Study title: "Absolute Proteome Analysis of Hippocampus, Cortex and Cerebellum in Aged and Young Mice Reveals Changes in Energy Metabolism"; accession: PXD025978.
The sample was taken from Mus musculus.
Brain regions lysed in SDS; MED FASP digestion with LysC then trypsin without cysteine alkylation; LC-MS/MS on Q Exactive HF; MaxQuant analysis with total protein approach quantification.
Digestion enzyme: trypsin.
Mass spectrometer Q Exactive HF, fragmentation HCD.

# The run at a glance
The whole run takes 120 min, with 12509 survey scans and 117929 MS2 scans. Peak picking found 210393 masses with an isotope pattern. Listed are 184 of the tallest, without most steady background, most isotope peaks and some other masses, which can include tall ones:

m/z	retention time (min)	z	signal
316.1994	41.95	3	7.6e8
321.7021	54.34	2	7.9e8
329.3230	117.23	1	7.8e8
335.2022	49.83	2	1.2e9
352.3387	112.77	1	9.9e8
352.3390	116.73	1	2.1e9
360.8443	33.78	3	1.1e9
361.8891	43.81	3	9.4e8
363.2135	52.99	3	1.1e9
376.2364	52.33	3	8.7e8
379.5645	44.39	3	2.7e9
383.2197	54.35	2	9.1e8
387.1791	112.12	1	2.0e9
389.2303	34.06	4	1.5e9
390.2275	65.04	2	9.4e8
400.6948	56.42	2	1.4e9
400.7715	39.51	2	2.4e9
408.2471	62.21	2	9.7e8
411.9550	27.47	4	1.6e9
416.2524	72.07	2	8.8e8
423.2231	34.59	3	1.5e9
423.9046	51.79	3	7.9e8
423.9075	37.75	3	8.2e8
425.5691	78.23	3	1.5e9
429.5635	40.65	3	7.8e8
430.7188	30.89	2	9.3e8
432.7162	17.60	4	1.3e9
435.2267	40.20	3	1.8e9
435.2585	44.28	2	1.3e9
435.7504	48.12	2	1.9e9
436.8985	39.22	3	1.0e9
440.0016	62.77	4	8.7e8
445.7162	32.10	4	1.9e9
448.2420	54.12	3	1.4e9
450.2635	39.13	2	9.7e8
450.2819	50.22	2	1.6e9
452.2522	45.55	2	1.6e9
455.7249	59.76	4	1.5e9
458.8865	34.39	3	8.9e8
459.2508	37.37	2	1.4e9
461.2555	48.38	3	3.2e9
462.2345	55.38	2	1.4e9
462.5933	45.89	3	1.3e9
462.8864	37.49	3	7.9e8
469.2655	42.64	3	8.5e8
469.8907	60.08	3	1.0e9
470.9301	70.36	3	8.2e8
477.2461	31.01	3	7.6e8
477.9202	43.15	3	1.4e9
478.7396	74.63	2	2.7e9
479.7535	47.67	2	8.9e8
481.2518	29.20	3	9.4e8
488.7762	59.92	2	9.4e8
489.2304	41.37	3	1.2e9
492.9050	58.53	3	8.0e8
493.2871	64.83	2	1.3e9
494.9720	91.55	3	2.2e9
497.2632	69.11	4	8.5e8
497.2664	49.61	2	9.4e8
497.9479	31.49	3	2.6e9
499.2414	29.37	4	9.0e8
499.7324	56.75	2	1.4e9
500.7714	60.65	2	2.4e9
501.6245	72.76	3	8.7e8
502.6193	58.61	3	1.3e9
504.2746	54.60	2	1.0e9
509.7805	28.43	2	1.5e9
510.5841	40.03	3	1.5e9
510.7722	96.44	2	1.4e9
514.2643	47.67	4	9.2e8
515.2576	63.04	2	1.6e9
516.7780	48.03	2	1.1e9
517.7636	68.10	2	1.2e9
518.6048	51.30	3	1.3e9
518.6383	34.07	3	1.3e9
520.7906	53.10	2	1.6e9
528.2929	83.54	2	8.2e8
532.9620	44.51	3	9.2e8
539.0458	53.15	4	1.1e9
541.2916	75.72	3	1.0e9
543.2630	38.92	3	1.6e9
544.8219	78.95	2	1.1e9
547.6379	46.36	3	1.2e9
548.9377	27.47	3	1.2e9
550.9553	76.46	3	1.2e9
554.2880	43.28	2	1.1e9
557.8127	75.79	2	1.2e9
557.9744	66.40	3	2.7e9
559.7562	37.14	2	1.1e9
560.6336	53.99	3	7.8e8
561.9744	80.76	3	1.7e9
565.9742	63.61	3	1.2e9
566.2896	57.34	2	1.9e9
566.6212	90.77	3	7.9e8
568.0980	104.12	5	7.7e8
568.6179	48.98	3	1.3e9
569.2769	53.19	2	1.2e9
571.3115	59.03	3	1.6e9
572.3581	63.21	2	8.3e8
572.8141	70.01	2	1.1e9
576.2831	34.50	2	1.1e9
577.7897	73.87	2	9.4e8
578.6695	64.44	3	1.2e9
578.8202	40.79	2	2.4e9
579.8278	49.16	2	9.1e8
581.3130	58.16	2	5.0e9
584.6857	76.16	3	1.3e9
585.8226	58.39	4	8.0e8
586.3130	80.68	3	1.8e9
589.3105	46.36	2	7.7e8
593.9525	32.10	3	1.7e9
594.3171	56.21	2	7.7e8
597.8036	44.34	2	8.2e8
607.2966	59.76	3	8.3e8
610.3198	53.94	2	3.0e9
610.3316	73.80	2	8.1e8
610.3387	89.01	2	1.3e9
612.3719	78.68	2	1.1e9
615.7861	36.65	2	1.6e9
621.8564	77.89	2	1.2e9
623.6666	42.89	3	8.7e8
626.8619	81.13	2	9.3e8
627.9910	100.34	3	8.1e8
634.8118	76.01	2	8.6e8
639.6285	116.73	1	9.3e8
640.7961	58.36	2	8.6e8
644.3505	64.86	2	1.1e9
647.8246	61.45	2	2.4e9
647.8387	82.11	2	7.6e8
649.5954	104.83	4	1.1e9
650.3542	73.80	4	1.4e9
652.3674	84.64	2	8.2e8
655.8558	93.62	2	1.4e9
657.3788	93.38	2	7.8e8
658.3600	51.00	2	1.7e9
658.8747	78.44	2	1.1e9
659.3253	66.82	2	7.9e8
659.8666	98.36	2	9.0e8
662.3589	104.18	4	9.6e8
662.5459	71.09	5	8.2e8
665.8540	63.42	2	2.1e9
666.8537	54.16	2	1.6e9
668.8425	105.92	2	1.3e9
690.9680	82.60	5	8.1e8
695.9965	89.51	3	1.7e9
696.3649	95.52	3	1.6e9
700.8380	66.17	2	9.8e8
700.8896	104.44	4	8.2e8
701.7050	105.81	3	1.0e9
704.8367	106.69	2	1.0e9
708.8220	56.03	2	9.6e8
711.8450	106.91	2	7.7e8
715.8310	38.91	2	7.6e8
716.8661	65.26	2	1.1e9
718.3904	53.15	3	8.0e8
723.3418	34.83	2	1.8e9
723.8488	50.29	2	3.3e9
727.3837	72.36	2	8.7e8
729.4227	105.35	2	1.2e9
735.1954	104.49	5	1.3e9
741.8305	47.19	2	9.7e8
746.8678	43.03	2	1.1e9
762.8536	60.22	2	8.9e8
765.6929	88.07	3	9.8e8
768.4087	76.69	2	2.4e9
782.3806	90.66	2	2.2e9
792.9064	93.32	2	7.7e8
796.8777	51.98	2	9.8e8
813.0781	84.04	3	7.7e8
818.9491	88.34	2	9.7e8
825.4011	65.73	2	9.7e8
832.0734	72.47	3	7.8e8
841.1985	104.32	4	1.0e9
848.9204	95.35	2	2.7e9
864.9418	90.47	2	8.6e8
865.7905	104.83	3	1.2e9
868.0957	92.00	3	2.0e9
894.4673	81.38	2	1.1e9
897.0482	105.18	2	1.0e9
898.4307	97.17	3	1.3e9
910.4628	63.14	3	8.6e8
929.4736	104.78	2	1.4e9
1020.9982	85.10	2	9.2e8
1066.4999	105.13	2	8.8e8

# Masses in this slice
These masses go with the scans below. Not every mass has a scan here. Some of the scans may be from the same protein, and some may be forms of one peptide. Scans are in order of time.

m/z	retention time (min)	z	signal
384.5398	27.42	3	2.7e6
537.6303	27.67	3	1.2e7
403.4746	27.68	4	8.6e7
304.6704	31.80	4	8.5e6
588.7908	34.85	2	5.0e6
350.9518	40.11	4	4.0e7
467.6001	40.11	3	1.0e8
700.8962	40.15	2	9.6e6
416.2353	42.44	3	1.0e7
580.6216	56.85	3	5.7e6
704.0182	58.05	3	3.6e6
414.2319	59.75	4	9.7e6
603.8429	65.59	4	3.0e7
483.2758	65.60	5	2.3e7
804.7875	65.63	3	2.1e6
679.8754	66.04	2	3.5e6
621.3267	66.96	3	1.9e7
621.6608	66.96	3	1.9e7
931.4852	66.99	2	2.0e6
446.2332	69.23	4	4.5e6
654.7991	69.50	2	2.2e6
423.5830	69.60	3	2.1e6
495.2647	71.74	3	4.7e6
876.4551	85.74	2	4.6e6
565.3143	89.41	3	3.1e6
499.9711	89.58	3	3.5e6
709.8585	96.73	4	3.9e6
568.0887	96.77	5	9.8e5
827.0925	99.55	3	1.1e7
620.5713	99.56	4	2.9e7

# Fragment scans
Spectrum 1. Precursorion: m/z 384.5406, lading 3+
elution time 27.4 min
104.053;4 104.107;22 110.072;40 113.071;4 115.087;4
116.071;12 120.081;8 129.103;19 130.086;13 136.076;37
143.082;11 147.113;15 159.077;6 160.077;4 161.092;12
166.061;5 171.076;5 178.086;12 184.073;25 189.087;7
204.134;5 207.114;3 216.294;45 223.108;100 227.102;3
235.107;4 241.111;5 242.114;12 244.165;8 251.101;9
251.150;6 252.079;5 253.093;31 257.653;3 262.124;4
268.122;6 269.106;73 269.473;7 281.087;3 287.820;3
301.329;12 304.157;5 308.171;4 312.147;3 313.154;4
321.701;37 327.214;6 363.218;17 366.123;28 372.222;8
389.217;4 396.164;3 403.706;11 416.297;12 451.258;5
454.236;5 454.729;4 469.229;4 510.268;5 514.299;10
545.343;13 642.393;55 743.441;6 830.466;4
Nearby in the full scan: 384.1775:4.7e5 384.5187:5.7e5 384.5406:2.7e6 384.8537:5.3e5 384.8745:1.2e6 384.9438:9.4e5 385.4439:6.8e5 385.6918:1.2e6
Peak labels:
147.113 → y1
416.297 → y3
545.343 → y4
642.393 → y5
321.701 → y5^2
743.441 → y6
372.222 → y6^2
830.466 → y7
451.258 → y8^2
251.101 → b2
129.103 → y1-H2O
130.086 → y1-NH3
363.218 → y6-H2O^2
223.108 → a2
136.076 → Imm-Y
Leading candidate: SYASTPELRK
Estimated confidence: 99%

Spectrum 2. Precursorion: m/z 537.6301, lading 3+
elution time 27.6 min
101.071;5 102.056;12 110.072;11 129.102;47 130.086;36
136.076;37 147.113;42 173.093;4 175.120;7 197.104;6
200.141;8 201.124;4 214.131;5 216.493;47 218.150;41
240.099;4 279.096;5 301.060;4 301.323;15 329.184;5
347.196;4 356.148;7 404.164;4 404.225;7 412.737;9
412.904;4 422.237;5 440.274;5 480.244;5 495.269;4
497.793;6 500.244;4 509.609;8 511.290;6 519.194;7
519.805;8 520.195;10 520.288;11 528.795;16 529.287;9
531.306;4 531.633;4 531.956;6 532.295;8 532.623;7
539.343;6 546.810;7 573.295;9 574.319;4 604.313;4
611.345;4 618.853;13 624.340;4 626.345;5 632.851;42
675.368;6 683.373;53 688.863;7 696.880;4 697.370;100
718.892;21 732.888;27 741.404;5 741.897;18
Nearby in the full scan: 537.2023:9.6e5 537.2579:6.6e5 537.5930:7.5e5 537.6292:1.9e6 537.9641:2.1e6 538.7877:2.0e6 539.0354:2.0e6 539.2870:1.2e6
Peak labels:
147.113 → y1
218.150 → y2
347.196 → y3
573.295 → y5
214.131 → b2
531.306 → b5
412.737 → b7^2
519.805 → b9^2
632.851 → b11^2
697.370 → b12^2
732.888 → b13^2
129.102 → y1-H2O
130.086 → y1-NH3
200.141 → y2-H2O
201.124 → y2-NH3
329.184 → y3-H2O
197.104 → b2-NH3
404.225 → b7-NH3^2
511.290 → b9-NH3^2
624.340 → b11-NH3^2
688.863 → b12-NH3^2
531.633 → parent-H2O^3
531.956 → parent-NH3^3
356.148 → internal-PEE
102.056 → Imm-E
110.072 → Imm-H
532.295 → parent-NH3^3+i
Leading candidate: GRFAVHRITPEEAK
Estimated confidence: 99%

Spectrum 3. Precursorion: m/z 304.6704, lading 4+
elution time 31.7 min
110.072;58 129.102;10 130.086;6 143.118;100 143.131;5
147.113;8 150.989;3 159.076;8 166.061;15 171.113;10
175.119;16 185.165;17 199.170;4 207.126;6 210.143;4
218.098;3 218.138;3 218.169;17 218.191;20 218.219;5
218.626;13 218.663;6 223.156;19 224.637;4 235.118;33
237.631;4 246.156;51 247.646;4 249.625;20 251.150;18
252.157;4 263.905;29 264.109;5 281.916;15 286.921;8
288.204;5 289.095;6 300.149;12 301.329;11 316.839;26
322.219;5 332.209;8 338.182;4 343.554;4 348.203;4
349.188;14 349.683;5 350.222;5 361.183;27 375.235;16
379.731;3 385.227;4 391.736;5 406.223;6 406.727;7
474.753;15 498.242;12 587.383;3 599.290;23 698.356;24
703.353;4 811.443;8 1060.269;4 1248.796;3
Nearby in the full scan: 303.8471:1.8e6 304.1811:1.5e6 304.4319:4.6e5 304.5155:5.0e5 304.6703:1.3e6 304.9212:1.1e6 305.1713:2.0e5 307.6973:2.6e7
Peak labels:
175.119 → y1
246.156 → y2
361.183 → y3
498.242 → y4
249.625 → y4^2
599.290 → y5
300.149 → y5^2
698.356 → y6
349.683 → y6^2
811.443 → y7
406.223 → y7^2
474.753 → y8^2
316.839 → y8^3
349.188 → y9^3
171.113 → b2
143.118 → a2
207.126 → internal-PH-CO
223.156 → internal-HL-CO
235.118 → internal-PH
251.150 → internal-HL
338.182 → internal-VTH
348.203 → internal-IPH
350.222 → internal-HLV
110.072 → Imm-H
Leading candidate: GIPHLVTHDAR
Estimated confidence: 99%

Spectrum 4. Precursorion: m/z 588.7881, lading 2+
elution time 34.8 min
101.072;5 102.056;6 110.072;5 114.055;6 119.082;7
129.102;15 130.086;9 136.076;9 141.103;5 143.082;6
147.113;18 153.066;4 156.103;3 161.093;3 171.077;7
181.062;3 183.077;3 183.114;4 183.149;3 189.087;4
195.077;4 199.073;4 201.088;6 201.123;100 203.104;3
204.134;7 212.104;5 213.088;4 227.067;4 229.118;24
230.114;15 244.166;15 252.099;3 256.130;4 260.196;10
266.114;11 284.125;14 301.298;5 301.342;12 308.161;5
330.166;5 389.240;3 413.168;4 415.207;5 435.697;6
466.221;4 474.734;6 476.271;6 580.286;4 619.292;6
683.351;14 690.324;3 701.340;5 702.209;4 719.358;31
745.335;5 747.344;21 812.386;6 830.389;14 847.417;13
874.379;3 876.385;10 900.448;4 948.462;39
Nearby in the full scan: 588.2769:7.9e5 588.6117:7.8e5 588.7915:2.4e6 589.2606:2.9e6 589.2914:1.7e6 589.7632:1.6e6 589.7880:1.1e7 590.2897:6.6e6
Peak labels:
147.113 → y1
260.196 → y2
389.240 → y3
476.271 → y4
719.358 → y6
847.417 → y7
948.462 → y8
474.734 → y8^2
229.118 → b2
330.166 → b3
129.102 → y1-H2O
130.086 → y1-NH3
701.340 → y6-H2O
830.389 → y7-NH3
415.207 → y7-H2O^2
466.221 → y8-NH3^2
201.123 → a2
212.104 → internal-TQ-H2O
230.114 → internal-TQ
101.072 → Imm-Q
102.056 → Imm-E
Leading candidate: DITQENSELK
Estimated confidence: 99%

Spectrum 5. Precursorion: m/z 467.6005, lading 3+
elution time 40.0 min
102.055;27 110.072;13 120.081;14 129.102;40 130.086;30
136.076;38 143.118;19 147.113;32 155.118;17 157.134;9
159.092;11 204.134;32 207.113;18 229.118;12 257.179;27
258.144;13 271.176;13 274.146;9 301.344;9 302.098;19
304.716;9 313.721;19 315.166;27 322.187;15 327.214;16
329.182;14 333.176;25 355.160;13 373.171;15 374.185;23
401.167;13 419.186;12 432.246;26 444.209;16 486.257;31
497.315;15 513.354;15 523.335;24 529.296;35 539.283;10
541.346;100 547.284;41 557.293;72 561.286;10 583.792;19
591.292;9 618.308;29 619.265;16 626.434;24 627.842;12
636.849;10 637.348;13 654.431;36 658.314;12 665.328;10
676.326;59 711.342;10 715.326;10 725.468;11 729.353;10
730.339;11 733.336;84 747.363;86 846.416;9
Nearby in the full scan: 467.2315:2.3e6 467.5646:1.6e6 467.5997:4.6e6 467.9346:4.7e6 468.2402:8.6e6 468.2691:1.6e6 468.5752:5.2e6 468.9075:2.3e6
Peak labels:
147.113 → y1
547.284 → y4
274.146 → y4^2
676.326 → y5
747.363 → y6
374.185 → y6^2
327.214 → b3
541.346 → b5
271.176 → b5^2
654.431 → b6
725.468 → b7
627.842 → b11^2
129.102 → y1-H2O
130.086 → y1-NH3
658.314 → y5-H2O
729.353 → y6-H2O
730.339 → y6-NH3
523.335 → b5-H2O
143.118 → a2
513.354 → a5
626.434 → a6
102.055 → Imm-E
Leading candidate: GIRLTIAEERDK
Estimated confidence: 99%

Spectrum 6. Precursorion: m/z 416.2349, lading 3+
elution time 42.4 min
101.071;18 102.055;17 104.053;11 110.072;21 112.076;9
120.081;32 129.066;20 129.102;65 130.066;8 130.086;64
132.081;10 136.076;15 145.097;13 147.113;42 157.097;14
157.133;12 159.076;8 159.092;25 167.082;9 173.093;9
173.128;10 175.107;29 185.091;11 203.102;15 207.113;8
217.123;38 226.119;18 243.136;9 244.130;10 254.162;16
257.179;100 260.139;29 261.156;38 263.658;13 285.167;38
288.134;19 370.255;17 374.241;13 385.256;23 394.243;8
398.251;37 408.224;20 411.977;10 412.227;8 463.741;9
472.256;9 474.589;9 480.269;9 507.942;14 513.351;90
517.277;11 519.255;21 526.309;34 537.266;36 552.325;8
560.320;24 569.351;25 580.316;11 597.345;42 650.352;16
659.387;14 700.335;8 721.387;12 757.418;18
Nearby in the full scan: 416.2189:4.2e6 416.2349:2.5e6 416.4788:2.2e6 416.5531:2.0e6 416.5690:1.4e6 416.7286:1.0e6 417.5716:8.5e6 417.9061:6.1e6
Peak labels:
147.113 → y1
261.156 → y2
408.224 → y3
537.266 → y4
650.352 → y5
721.387 → y6
285.167 → b2
398.251 → b3
526.309 → b4
263.658 → b4^2
597.345 → b5
129.102 → y1-H2O
130.086 → y1-NH3
244.130 → y2-NH3
519.255 → y4-H2O
580.316 → b5-NH3
370.255 → a3
569.351 → a5
101.071 → Imm-Q
102.055 → Imm-E
120.081 → Imm-F
Leading candidate: RQLQAIEFNK
Estimated confidence: 99%

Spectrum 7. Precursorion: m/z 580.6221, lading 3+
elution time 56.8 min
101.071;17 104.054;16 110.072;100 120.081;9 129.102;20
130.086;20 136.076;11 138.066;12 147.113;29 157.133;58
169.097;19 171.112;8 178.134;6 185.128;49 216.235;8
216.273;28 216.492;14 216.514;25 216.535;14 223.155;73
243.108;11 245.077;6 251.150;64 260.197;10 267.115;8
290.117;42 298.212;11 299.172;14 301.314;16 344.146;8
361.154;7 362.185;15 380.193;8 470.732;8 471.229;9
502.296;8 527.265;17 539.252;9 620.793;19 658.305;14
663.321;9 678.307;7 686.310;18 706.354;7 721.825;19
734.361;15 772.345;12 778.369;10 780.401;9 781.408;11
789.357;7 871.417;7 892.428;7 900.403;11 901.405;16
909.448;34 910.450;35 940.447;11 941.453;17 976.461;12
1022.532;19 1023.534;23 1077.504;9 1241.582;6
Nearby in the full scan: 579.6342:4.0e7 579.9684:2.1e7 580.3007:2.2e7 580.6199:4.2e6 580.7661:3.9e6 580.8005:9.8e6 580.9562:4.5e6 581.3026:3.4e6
Peak labels:
147.113 → y1
663.321 → y5
734.361 → y6
976.461 → y8
1077.504 → y9
539.252 → y9^2
620.793 → y10^2
686.310 → y11^2
721.825 → y12^2
778.369 → y13^2
185.128 → b2
298.212 → b3
129.102 → y1-H2O
130.086 → y1-NH3
157.133 → a2
101.071 → Imm-Q
104.054 → Imm-M
136.076 → Imm-Y
Leading candidate: ALLAMYTNQAEQCRK
Estimated confidence: 99%
Looks chimeric with: HLEFMNQLK (2+), giving b2 251.150, y2 260.197, b3 380.193, y4 502.296, b5 658.305, b6 772.345, y6 780.401, b7 900.403, y7 909.448, y8 1022.532

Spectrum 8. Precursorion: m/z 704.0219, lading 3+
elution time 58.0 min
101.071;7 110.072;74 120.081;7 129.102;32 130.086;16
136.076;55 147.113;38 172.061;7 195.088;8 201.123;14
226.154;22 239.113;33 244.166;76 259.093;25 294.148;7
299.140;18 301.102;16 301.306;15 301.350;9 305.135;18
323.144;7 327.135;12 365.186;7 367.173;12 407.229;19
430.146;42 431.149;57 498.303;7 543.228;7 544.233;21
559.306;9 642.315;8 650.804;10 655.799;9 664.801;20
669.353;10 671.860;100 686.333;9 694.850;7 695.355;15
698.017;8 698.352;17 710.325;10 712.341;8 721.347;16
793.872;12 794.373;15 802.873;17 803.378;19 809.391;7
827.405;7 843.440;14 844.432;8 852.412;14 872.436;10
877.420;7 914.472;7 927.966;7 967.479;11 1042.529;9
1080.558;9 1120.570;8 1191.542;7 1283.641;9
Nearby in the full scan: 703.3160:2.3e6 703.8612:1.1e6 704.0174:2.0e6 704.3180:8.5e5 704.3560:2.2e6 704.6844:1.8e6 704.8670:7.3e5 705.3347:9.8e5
Peak labels:
147.113 → y1
244.166 → y2
407.229 → y3
669.353 → y5
1120.570 → y9
1283.641 → y10
872.436 → y14^2
239.113 → b2
367.173 → b3
827.405 → b7
1191.542 → b10
664.801 → b11^2
721.347 → b12^2
802.873 → b13^2
852.412 → b14^2
129.102 → y1-H2O
130.086 → y1-NH3
226.154 → y2-H2O
927.966 → y15-NH3^2
710.325 → b6-H2O
809.391 → b7-H2O
655.799 → b11-H2O^2
712.341 → b12-H2O^2
793.872 → b13-H2O^2
794.373 → b13-NH3^2
698.017 → parent-H2O^3
201.123 → internal-TV
101.071 → Imm-Q
110.072 → Imm-H
136.076 → Imm-Y
698.352 → parent-H2O^3+i
803.378 → b13^2+i
Leading candidate: HTQPYTVYSNHLYVYPK
Estimated confidence: 90%

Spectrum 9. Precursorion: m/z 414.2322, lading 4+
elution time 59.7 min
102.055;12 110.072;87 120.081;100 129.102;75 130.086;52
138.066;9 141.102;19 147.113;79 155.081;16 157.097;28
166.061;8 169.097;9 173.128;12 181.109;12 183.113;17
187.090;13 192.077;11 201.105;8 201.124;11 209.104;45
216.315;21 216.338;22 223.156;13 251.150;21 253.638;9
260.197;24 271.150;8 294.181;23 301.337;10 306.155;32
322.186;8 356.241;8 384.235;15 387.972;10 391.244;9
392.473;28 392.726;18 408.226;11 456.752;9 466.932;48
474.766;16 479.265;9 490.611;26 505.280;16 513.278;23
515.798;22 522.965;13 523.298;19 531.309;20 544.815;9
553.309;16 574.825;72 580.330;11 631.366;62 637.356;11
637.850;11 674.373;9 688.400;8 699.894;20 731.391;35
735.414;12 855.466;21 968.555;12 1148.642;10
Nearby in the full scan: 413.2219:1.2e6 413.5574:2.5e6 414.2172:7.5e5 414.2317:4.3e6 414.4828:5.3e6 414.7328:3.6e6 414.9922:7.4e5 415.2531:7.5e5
Peak labels:
147.113 → y1
294.181 → y2
408.226 → y3
479.265 → y4
474.766 → y8^2
531.309 → y9^2
1148.642 → y10
574.825 → y10^2
631.366 → y11^2
699.894 → y12^2
466.932 → y12^3
735.414 → y13^2
490.611 → y13^3
522.965 → y14^3
392.473 → y14^4
253.638 → b5^2
129.102 → y1-H2O
130.086 → y1-NH3
157.097 → a2
141.102 → internal-PA-CO
169.097 → internal-PA
173.128 → internal-LS-CO
181.109 → internal-AH-CO
183.113 → internal-LS-H2O
201.124 → internal-LS
209.104 → internal-AH
223.156 → internal-HL-CO
251.150 → internal-HL
306.155 → internal-PAH
322.186 → internal-AHL
102.055 → Imm-E
110.072 → Imm-H
120.081 → Imm-F
392.726 → y14^4+i
523.298 → y14^3+i
Leading candidate: SPAHLSLIREAANFK
Estimated confidence: 99%

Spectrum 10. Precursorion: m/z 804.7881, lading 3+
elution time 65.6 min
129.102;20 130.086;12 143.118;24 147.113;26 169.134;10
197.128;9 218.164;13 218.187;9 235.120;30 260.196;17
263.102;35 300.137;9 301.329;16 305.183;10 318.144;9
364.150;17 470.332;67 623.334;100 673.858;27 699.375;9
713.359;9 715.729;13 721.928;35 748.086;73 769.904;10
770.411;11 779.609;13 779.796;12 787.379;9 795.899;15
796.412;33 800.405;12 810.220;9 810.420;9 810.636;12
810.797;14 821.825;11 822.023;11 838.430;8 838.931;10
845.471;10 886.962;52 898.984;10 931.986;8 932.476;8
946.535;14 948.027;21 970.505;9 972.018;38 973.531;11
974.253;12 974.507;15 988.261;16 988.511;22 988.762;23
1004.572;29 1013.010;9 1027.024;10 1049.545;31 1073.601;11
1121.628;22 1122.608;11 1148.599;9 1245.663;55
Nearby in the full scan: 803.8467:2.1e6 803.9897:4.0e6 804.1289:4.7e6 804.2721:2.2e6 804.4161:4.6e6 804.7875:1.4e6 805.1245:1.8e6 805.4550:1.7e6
Relative to scan 3, the neutral mass is about 1196.69 Da heavier. Moved by the same mass, divided by the ion's charge: scan 3's y6^2 to 948.027 (y16^2 here), y7^2 to 1004.572 (y17^2 here), y8^3 to 715.729 (y18^3 here), y9^3 to 748.086 (y19^3 here).
Peak labels:
147.113 → y1
260.196 → y2
470.332 → y4
845.471 → y7
721.928 → y12^2
948.027 → y16^2
1004.572 → y17^2
715.729 → y18^3
1121.628 → y19^2
748.086 → y19^3
970.505 → b9
972.018 → b17^2
129.102 → y1-H2O
130.086 → y1-NH3
143.118 → a2
Leading candidate: GIPHLVTHDARTIRYPDPLIK
Estimated confidence: 90%

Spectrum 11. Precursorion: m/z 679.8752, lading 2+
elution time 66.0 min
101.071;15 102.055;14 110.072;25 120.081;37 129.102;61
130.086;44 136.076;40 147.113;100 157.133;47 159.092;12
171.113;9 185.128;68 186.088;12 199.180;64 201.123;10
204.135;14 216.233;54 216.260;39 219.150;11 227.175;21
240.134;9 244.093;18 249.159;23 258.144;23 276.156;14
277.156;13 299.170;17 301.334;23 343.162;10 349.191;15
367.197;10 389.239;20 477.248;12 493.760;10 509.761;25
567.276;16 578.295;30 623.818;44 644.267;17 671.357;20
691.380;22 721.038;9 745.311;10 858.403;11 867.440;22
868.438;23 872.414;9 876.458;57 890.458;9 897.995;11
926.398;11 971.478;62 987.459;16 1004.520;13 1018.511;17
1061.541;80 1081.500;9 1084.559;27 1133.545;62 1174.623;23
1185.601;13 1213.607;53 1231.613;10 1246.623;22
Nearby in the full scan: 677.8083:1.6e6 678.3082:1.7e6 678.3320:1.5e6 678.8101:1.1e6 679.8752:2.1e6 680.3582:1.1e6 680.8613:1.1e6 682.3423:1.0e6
Peak labels:
147.113 → y1
349.191 → y3
477.248 → y4
578.295 → y5
691.380 → y6
876.458 → y8
1004.520 → y9
1061.541 → y10
1174.623 → y11
185.128 → b2
129.102 → y1-H2O
130.086 → y1-NH3
493.760 → y9-H2O^2
157.133 → a2
671.357 → parent-NH3^2
299.170 → internal-IGQ
101.071 → Imm-Q
Leading candidate: ALIGQGQLTQAMK
Estimated confidence: 99%

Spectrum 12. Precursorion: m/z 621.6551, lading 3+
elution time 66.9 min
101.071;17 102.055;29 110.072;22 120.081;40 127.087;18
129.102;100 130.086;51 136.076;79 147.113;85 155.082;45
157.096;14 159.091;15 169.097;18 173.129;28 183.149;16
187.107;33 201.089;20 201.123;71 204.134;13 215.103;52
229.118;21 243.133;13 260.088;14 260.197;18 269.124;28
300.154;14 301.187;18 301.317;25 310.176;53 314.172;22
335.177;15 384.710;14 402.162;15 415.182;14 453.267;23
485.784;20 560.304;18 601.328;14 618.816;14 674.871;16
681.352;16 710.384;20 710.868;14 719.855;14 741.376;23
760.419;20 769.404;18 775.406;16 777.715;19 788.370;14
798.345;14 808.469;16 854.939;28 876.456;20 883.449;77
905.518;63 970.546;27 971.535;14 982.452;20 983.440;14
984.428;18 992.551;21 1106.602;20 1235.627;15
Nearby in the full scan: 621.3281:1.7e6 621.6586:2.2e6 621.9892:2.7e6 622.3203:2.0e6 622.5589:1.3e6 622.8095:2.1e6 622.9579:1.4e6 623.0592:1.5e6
Peak labels: none made
Leading candidate: no reliable match

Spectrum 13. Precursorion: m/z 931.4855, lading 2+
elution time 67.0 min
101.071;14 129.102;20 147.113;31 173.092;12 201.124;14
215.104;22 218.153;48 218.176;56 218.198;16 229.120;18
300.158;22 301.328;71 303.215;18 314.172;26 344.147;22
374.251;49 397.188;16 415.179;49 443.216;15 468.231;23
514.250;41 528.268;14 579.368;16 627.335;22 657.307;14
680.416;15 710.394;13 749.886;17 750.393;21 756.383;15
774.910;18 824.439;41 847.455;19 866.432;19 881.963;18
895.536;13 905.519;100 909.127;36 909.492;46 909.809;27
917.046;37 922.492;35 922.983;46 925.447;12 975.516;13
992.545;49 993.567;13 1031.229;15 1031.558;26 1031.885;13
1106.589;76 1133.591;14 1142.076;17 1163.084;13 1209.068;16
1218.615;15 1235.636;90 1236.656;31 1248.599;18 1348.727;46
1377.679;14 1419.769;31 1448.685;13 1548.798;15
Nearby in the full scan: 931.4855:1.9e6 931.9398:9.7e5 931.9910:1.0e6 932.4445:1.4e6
Peak labels:
147.113 → y1
303.215 → y2
579.368 → y4
680.416 → y5
905.519 → y8
992.545 → y9
1106.589 → y10
1235.636 → y11
1348.727 → y12
1419.769 → y13
710.394 → y13^2
1548.798 → y14
774.910 → y14^2
824.439 → y15^2
881.963 → y16^2
215.104 → b2
314.172 → b3
443.216 → b4
514.250 → b5
627.335 → b6
756.383 → b7
129.102 → y1-H2O
975.516 → y9-NH3
1218.615 → y11-NH3
922.492 → parent-H2O^2
922.983 → parent-NH3^2
173.092 → internal-AT
201.124 → internal-VE-CO
229.120 → internal-VE
300.158 → internal-VEA
344.147 → internal-DVE
Leading candidate: VDVEALENSPGATYIRK
Estimated confidence: 99%

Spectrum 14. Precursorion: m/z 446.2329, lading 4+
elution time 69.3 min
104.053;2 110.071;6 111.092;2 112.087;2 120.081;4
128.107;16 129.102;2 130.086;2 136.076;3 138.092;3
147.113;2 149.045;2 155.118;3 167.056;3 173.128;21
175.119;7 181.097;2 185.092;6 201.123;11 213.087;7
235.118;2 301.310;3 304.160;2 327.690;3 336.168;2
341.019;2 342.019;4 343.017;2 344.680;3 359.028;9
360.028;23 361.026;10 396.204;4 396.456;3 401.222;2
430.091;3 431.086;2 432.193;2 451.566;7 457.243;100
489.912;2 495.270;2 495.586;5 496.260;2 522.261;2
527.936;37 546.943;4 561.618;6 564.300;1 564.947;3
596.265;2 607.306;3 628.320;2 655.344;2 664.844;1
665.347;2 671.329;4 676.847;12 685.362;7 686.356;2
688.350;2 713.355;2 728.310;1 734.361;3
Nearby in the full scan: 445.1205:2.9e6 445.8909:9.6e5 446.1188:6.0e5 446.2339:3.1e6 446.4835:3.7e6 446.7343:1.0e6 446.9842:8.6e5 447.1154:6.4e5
Peak labels:
175.119 → y1
304.160 → y2
688.350 → y5
344.680 → y5^2
401.222 → y6^2
685.362 → y10^2
457.243 → y10^3
495.586 → y11^3
527.936 → y12^3
396.204 → y12^4
561.618 → y13^3
201.123 → b2
671.329 → y5-NH3
336.168 → y5-NH3^2
628.320 → y9-NH3^2
676.847 → y10-NH3^2
734.361 → y11-NH3^2
173.128 → a2
185.092 → internal-PD-CO
213.087 → internal-PD
104.053 → Imm-M
112.087 → Imm-R-NH3
396.456 → y12^4+i
Leading candidate: VTPDPERWLPMRER
Estimated confidence: 99%

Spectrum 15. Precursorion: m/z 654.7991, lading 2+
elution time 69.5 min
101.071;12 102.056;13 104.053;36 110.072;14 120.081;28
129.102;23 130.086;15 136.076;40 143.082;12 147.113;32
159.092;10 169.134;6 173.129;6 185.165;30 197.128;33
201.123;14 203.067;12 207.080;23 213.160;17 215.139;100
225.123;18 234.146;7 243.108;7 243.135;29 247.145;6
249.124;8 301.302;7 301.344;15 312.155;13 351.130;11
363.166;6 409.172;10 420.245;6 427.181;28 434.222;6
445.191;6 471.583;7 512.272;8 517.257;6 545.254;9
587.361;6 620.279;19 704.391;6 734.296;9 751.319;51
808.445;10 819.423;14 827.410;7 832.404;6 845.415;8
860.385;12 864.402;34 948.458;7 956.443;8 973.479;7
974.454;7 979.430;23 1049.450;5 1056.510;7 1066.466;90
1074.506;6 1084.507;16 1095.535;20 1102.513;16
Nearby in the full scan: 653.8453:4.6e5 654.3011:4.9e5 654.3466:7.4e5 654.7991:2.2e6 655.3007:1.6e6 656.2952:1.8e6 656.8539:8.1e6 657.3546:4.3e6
Peak labels:
207.080 → y2
620.279 → y5
751.319 → y6
864.402 → y7
979.430 → y8
1066.466 → y9
243.135 → b2
445.191 → b4
845.415 → b7
974.454 → b8
1102.513 → b9
734.296 → y6-NH3
225.123 → b2-H2O
312.155 → b3-H2O
427.181 → b4-H2O
827.410 → b7-H2O
956.443 → b8-H2O
1084.507 → b9-H2O
102.056 → a1
215.139 → a2
173.129 → internal-LS-CO
201.123 → internal-LS
203.067 → internal-SD
101.071 → Imm-Q
104.053 → Imm-M
Leading candidate: ELSDIMREQMG
Estimated confidence: 99%

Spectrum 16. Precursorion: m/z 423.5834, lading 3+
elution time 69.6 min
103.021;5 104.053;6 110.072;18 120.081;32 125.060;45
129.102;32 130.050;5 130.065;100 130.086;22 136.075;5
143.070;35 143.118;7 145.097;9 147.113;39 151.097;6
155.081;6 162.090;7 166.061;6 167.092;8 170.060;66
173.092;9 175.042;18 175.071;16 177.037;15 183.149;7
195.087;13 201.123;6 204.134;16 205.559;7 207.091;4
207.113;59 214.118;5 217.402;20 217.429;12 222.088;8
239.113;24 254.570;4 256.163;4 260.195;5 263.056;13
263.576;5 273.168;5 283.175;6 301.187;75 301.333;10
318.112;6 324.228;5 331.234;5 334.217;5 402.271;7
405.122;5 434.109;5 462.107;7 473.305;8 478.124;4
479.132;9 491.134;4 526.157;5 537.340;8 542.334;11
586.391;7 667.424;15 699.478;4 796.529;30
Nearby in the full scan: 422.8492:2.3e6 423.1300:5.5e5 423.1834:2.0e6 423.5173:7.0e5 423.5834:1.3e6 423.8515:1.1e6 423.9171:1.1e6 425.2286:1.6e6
Peak labels:
147.113 → y1
260.195 → y2
331.234 → y3
402.271 → y4
473.305 → y5
586.391 → y6
699.478 → y7
796.529 → y8
129.102 → y1-H2O
130.086 → y1-NH3
207.113 → a2
214.118 → internal-AAA
256.163 → internal-LAA
324.228 → internal-PLL
537.340 → internal-PLLAAA
110.072 → Imm-H
120.081 → Imm-F
Leading candidate: SFTHPLLAAALK
Estimated confidence: 99%

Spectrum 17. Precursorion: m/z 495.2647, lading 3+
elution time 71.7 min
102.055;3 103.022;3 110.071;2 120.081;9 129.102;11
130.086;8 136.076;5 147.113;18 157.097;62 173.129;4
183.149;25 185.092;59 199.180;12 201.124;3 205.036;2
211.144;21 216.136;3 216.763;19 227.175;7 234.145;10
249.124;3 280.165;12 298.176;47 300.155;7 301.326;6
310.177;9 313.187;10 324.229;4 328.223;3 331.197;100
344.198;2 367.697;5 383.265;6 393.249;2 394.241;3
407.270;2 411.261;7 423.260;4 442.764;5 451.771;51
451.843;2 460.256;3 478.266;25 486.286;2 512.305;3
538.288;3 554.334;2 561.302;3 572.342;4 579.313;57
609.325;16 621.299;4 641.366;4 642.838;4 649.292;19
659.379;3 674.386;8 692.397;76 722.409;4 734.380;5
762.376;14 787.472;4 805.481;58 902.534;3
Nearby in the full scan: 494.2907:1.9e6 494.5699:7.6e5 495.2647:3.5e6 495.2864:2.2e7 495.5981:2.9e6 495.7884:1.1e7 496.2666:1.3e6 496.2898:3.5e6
Peak labels:
147.113 → y1
310.177 → y2
423.260 → y3
538.288 → y4
609.325 → y5
722.409 → y6
649.292 → b5
762.376 → b6
129.102 → y1-H2O
130.086 → y1-NH3
621.299 → a5
734.380 → a6
102.055 → Imm-E
136.076 → Imm-Y
Leading candidate: AERYELIADIYK
Estimated confidence: 90%
Looks chimeric with: SPLLTFPSK (2+), giving b2 185.092, y2 234.145, b3 298.176, y3 331.197, b4 411.261, y4 478.266, b5 512.305, y5 579.313, b6 659.379, y6 692.397, y7 805.481, y8 902.534

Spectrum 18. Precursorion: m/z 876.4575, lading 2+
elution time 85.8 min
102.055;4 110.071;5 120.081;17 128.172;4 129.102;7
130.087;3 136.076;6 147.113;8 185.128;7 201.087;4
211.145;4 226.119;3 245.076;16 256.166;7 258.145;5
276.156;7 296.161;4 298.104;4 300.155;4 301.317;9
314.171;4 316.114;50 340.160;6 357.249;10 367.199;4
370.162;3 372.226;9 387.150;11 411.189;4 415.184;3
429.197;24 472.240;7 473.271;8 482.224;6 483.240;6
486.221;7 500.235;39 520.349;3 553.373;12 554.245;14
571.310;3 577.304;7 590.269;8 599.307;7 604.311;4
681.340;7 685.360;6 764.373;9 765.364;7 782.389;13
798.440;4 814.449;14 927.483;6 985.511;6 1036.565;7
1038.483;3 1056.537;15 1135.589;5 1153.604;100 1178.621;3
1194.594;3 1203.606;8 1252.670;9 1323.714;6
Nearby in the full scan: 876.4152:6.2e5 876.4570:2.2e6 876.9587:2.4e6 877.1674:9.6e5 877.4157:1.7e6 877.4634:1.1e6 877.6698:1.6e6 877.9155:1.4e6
Peak labels:
147.113 → y1
372.226 → y3
473.271 → y4
604.311 → y5
814.449 → y7
985.511 → y9
1153.604 → y11
577.304 → y11^2
1252.670 → y12
1323.714 → y13
245.076 → b2
316.114 → b3
429.197 → b4
500.235 → b5
599.307 → b6
129.102 → y1-H2O
130.087 → y1-NH3
258.145 → y2-NH3
1135.589 → y11-H2O
298.104 → b3-H2O
411.189 → b4-H2O
482.224 → b5-H2O
472.240 → a5
571.310 → a6
185.128 → internal-AL
201.087 → internal-EA
211.145 → internal-PL
226.119 → internal-PQ
256.166 → internal-ALA
296.161 → internal-EAL-H2O
314.171 → internal-EAL
340.160 → internal-PAGN
102.055 → Imm-E
Leading candidate: DEALAVPAGNPLMTPQK
Estimated confidence: 99%

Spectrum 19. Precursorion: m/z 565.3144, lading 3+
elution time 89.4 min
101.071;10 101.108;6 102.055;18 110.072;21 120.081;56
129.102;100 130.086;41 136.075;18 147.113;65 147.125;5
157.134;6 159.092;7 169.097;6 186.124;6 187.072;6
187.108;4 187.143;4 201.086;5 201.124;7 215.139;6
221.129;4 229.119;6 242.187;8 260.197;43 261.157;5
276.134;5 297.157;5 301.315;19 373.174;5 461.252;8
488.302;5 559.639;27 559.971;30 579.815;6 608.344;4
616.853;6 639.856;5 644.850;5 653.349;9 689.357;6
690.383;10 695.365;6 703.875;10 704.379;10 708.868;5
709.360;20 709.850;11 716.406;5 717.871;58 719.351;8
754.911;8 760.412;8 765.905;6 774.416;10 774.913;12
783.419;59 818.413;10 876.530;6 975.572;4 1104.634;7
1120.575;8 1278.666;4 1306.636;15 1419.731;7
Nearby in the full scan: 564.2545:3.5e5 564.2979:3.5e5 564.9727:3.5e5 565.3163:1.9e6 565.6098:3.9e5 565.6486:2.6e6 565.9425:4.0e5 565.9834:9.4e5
Peak labels:
147.113 → y1
260.197 → y2
876.530 → y7
488.302 → y8^2
1104.634 → y9
616.853 → y10^2
690.383 → y11^2
754.911 → y12^2
783.419 → y13^2
186.124 → b2
579.815 → b10^2
653.349 → b11^2
717.871 → b12^2
774.416 → b13^2
129.102 → y1-H2O
130.086 → y1-NH3
242.187 → y2-H2O
608.344 → y10-NH3^2
774.913 → y13-NH3^2
169.097 → b2-NH3
297.157 → b3-H2O
708.868 → b12-H2O^2
709.360 → b12-NH3^2
765.905 → b13-NH3^2
101.108 → a1
559.639 → parent-NH3^3
187.072 → internal-GE
201.124 → internal-EV-CO
229.119 → internal-EV
276.134 → internal-FQ
101.071 → Imm-Q
102.055 → Imm-E
120.081 → Imm-F
559.971 → parent-NH3^3+i
Leading candidate: KGEFQEVLRAFELK
Estimated confidence: 99%

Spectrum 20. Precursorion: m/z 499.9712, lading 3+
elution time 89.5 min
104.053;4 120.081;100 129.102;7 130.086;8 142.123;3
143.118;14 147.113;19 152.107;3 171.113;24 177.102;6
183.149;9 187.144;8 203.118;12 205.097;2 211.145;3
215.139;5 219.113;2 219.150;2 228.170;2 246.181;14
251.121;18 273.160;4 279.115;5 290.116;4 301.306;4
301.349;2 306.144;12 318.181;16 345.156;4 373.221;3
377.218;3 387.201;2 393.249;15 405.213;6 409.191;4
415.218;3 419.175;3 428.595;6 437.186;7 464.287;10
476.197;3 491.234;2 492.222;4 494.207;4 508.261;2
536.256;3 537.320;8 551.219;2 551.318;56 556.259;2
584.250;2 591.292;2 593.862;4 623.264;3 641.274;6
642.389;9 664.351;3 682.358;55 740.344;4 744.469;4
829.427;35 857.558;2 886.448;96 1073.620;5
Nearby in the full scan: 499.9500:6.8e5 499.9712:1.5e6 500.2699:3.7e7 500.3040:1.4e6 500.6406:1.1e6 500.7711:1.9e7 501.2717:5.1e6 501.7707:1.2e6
Peak labels:
147.113 → y1
187.144 → y3^2
744.469 → y6
857.558 → y7
537.320 → y9^2
593.862 → y10^2
642.389 → y11^2
428.595 → y11^3
215.139 → b2
129.102 → y1-H2O
130.086 → y1-NH3
Leading candidate: LTPLSEISQRLLK
Estimated confidence: 90%
Looks chimeric with: LGFMSAFVK (2+), giving b2 171.113, y2 246.181, b3 318.181, y3 393.249, y4 464.287, b5 536.256, y5 551.318, y6 682.358, y7 829.427, y8 886.448

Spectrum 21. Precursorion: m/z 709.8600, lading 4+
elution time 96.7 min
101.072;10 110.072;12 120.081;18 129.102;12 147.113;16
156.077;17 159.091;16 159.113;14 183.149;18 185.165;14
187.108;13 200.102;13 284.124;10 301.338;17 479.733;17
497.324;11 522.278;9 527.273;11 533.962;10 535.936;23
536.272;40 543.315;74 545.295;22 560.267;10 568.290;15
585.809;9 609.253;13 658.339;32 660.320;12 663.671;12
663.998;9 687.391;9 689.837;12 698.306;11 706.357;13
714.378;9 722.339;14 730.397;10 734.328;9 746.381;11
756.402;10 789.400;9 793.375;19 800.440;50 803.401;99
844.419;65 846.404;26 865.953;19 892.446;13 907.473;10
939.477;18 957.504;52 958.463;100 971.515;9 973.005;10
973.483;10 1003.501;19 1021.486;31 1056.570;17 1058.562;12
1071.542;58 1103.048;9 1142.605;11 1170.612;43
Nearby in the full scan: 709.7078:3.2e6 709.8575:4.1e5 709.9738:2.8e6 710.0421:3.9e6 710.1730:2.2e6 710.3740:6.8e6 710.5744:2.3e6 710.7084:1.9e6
Peak labels:
147.113 → y1
609.253 → y5
722.339 → y6
793.375 → y7
892.446 → y8
1021.486 → y9
689.837 → b11^2
746.381 → b12^2
803.401 → b13^2
535.936 → b13^3
568.290 → b14^3
129.102 → y1-H2O
101.072 → Imm-Q
110.072 → Imm-H
536.272 → b13^3+i
Leading candidate: RIPVMYQHHTDLNPIEVAIDEMSK
Estimated confidence: 90%
Looks chimeric with: GRIAVGSDSDLVIWDPDALK (3+), giving y5 543.315, y6 658.339, b8 756.402, y7 844.419, y8 957.504, b10 958.463, y9 1056.570, b11 1071.542, b12 1170.612

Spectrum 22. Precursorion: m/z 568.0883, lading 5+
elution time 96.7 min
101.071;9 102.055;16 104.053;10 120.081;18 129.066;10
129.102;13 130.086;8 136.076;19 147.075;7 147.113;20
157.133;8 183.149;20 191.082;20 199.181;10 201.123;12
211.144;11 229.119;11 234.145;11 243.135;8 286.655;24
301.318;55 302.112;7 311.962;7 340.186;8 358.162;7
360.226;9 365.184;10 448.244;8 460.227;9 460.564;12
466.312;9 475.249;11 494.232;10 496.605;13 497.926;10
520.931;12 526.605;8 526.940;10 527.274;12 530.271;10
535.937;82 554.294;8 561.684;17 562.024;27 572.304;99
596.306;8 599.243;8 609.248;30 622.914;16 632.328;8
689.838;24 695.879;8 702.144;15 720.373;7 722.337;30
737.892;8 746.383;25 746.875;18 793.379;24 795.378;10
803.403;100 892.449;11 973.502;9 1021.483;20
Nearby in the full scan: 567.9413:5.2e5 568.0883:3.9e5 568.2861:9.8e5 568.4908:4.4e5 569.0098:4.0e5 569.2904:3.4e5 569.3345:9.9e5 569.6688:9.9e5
Same neutral mass as scan 21, at another charge and at about the same time. Recurring here: scan 21's b13^2, b13^3, y1, y5, y6, y7, y8 and y9.
Peak labels:
147.113 → y1
234.145 → y2
365.184 → y3
494.232 → y4
609.248 → y5
722.337 → y6
793.379 → y7
892.449 → y8
1021.483 → y9
466.312 → b4
632.328 → b10^2
689.838 → b11^2
460.227 → b11^3
746.383 → b12^2
497.926 → b12^3
803.403 → b13^2
535.937 → b13^3
129.102 → y1-H2O
130.086 → y1-NH3
183.149 → internal-IP-CO
201.123 → internal-DL-CO
211.144 → internal-IP
229.119 → internal-DL
243.135 → internal-IE
340.186 → internal-PIE
358.162 → internal-IDE
101.071 → Imm-Q
102.055 → Imm-E
104.053 → Imm-M
136.076 → Imm-Y
460.564 → b11^3+i
Leading candidate: RIPVMYQHHTDLNPIEVAIDEMSK
Estimated confidence: 99%

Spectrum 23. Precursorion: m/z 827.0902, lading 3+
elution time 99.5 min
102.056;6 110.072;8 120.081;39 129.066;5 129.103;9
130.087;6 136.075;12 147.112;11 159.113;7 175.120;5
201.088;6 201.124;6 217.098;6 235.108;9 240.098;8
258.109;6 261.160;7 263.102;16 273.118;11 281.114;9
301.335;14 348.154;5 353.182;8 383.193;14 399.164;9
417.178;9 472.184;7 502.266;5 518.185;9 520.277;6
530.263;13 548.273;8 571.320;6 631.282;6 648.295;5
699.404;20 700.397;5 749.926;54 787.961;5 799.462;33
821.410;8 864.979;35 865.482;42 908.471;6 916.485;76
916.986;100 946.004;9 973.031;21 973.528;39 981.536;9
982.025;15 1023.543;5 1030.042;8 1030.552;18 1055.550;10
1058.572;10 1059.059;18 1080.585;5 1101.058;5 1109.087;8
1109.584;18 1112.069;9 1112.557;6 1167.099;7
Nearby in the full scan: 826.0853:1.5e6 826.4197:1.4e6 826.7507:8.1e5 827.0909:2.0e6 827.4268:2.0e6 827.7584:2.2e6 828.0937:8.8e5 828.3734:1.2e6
Peak labels:
175.120 → y1
699.404 → y14^2
749.926 → y15^2
799.462 → y16^2
864.979 → y17^2
916.485 → y18^2
973.031 → y19^2
1030.042 → y20^2
1058.572 → y21^2
1109.087 → y22^2
263.102 → b2
648.295 → b6
518.185 → b5-NH3
631.282 → b6-NH3
235.108 → a2
821.410 → parent-NH3^3
273.118 → internal-TGN
120.081 → Imm-F
865.482 → y17^2+i
916.986 → y18^2+i
973.528 → y19^2+i
1030.552 → y20^2+i
1109.584 → y22^2+i
Leading candidate: FDTGNLCMVTGGANLGRIGVITNR
Estimated confidence: 90%

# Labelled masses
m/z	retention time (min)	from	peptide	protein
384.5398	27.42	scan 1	SYASTPELRK	Dock9 (or a close relative)
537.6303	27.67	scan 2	GRFAVHRITPEEAK	Rps4x
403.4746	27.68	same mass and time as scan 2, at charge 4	GRFAVHRITPEEAK	Rps4x
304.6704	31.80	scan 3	GIPHLVTHDAR	Rps4x
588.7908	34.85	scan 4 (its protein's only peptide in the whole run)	DITQENSELK	Tapt1 (rests on one peptide)
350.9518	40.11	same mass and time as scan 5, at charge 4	GIRLTIAEERDK	Rps4x
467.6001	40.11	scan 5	GIRLTIAEERDK	Rps4x
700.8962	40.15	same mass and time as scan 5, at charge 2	GIRLTIAEERDK	Rps4x
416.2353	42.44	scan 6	RQLQAIEFNK	Srp72
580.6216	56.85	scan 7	ALLAMYTNQAEQCRK	Srp72
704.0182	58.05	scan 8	HTQPYTVYSNHLYVYPK	Dock9
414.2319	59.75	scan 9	SPAHLSLIREAANFK	Srp72
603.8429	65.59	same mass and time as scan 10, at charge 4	GIPHLVTHDARTIRYPDPLIK	Rps4x
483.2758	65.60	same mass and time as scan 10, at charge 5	GIPHLVTHDARTIRYPDPLIK	Rps4x
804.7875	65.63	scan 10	GIPHLVTHDARTIRYPDPLIK	Rps4x
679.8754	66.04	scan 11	ALIGQGQLTQAMK	Srp72
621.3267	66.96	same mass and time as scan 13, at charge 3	VDVEALENSPGATYIRK	Srp72
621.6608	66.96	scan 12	unassigned	-
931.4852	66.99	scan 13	VDVEALENSPGATYIRK	Srp72
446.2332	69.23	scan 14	VTPDPERWLPMRER	Srp72
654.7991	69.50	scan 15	ELSDIMREQMG	Dock9
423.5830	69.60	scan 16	SFTHPLLAAALK	Tbl2
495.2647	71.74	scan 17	AERYELIADIYK	Dock9
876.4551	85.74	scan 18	DEALAVPAGNPLMTPQK	Dock9
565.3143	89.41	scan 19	KGEFQEVLRAFELK	Tbl2
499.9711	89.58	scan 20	LTPLSEISQRLLK	Dock9
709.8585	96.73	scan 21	RIPVMYQHHTDLNPIEVAIDEMSK	Dock9
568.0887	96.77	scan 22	RIPVMYQHHTDLNPIEVAIDEMSK	Dock9
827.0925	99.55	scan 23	FDTGNLCMVTGGANLGRIGVITNR	Rps4x
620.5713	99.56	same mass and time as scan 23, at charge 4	FDTGNLCMVTGGANLGRIGVITNR	Rps4x

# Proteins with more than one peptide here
- Scans 1, 8, 15, 17, 18, 20, 21 and 22: 7 peptides of Dedicator of cytokinesis protein 9 (Dock9, Q8BIK4). These scans cover residues 641-657, 1207-1223, 1615-1624, 1714-1725, 1808-1820, 1920-1943 and 2045-2055 of its 2055 residues. 1 of the peptides could also come from a close relative.
- Scans 2, 3, 5, 10 and 23: 5 peptides of Small ribosomal subunit protein eS4 (Rps4x, P62702). These scans cover residues 107-120, 135-155, 175-198 and 243-254 of its 263 residues.
- Scans 6, 7, 9, 11, 13 and 14: 6 peptides of Signal recognition particle subunit SRP72 (Srp72, F8VQC1). These scans cover residues 185-197, 301-325, 443-457, 516-532 and 570-583 of its 671 residues.
- Scans 16 and 19: 2 peptides of Transducin beta-like protein 2 (Tbl2, Q9R099). These scans cover residues 72-83 and 259-272 of its 442 residues.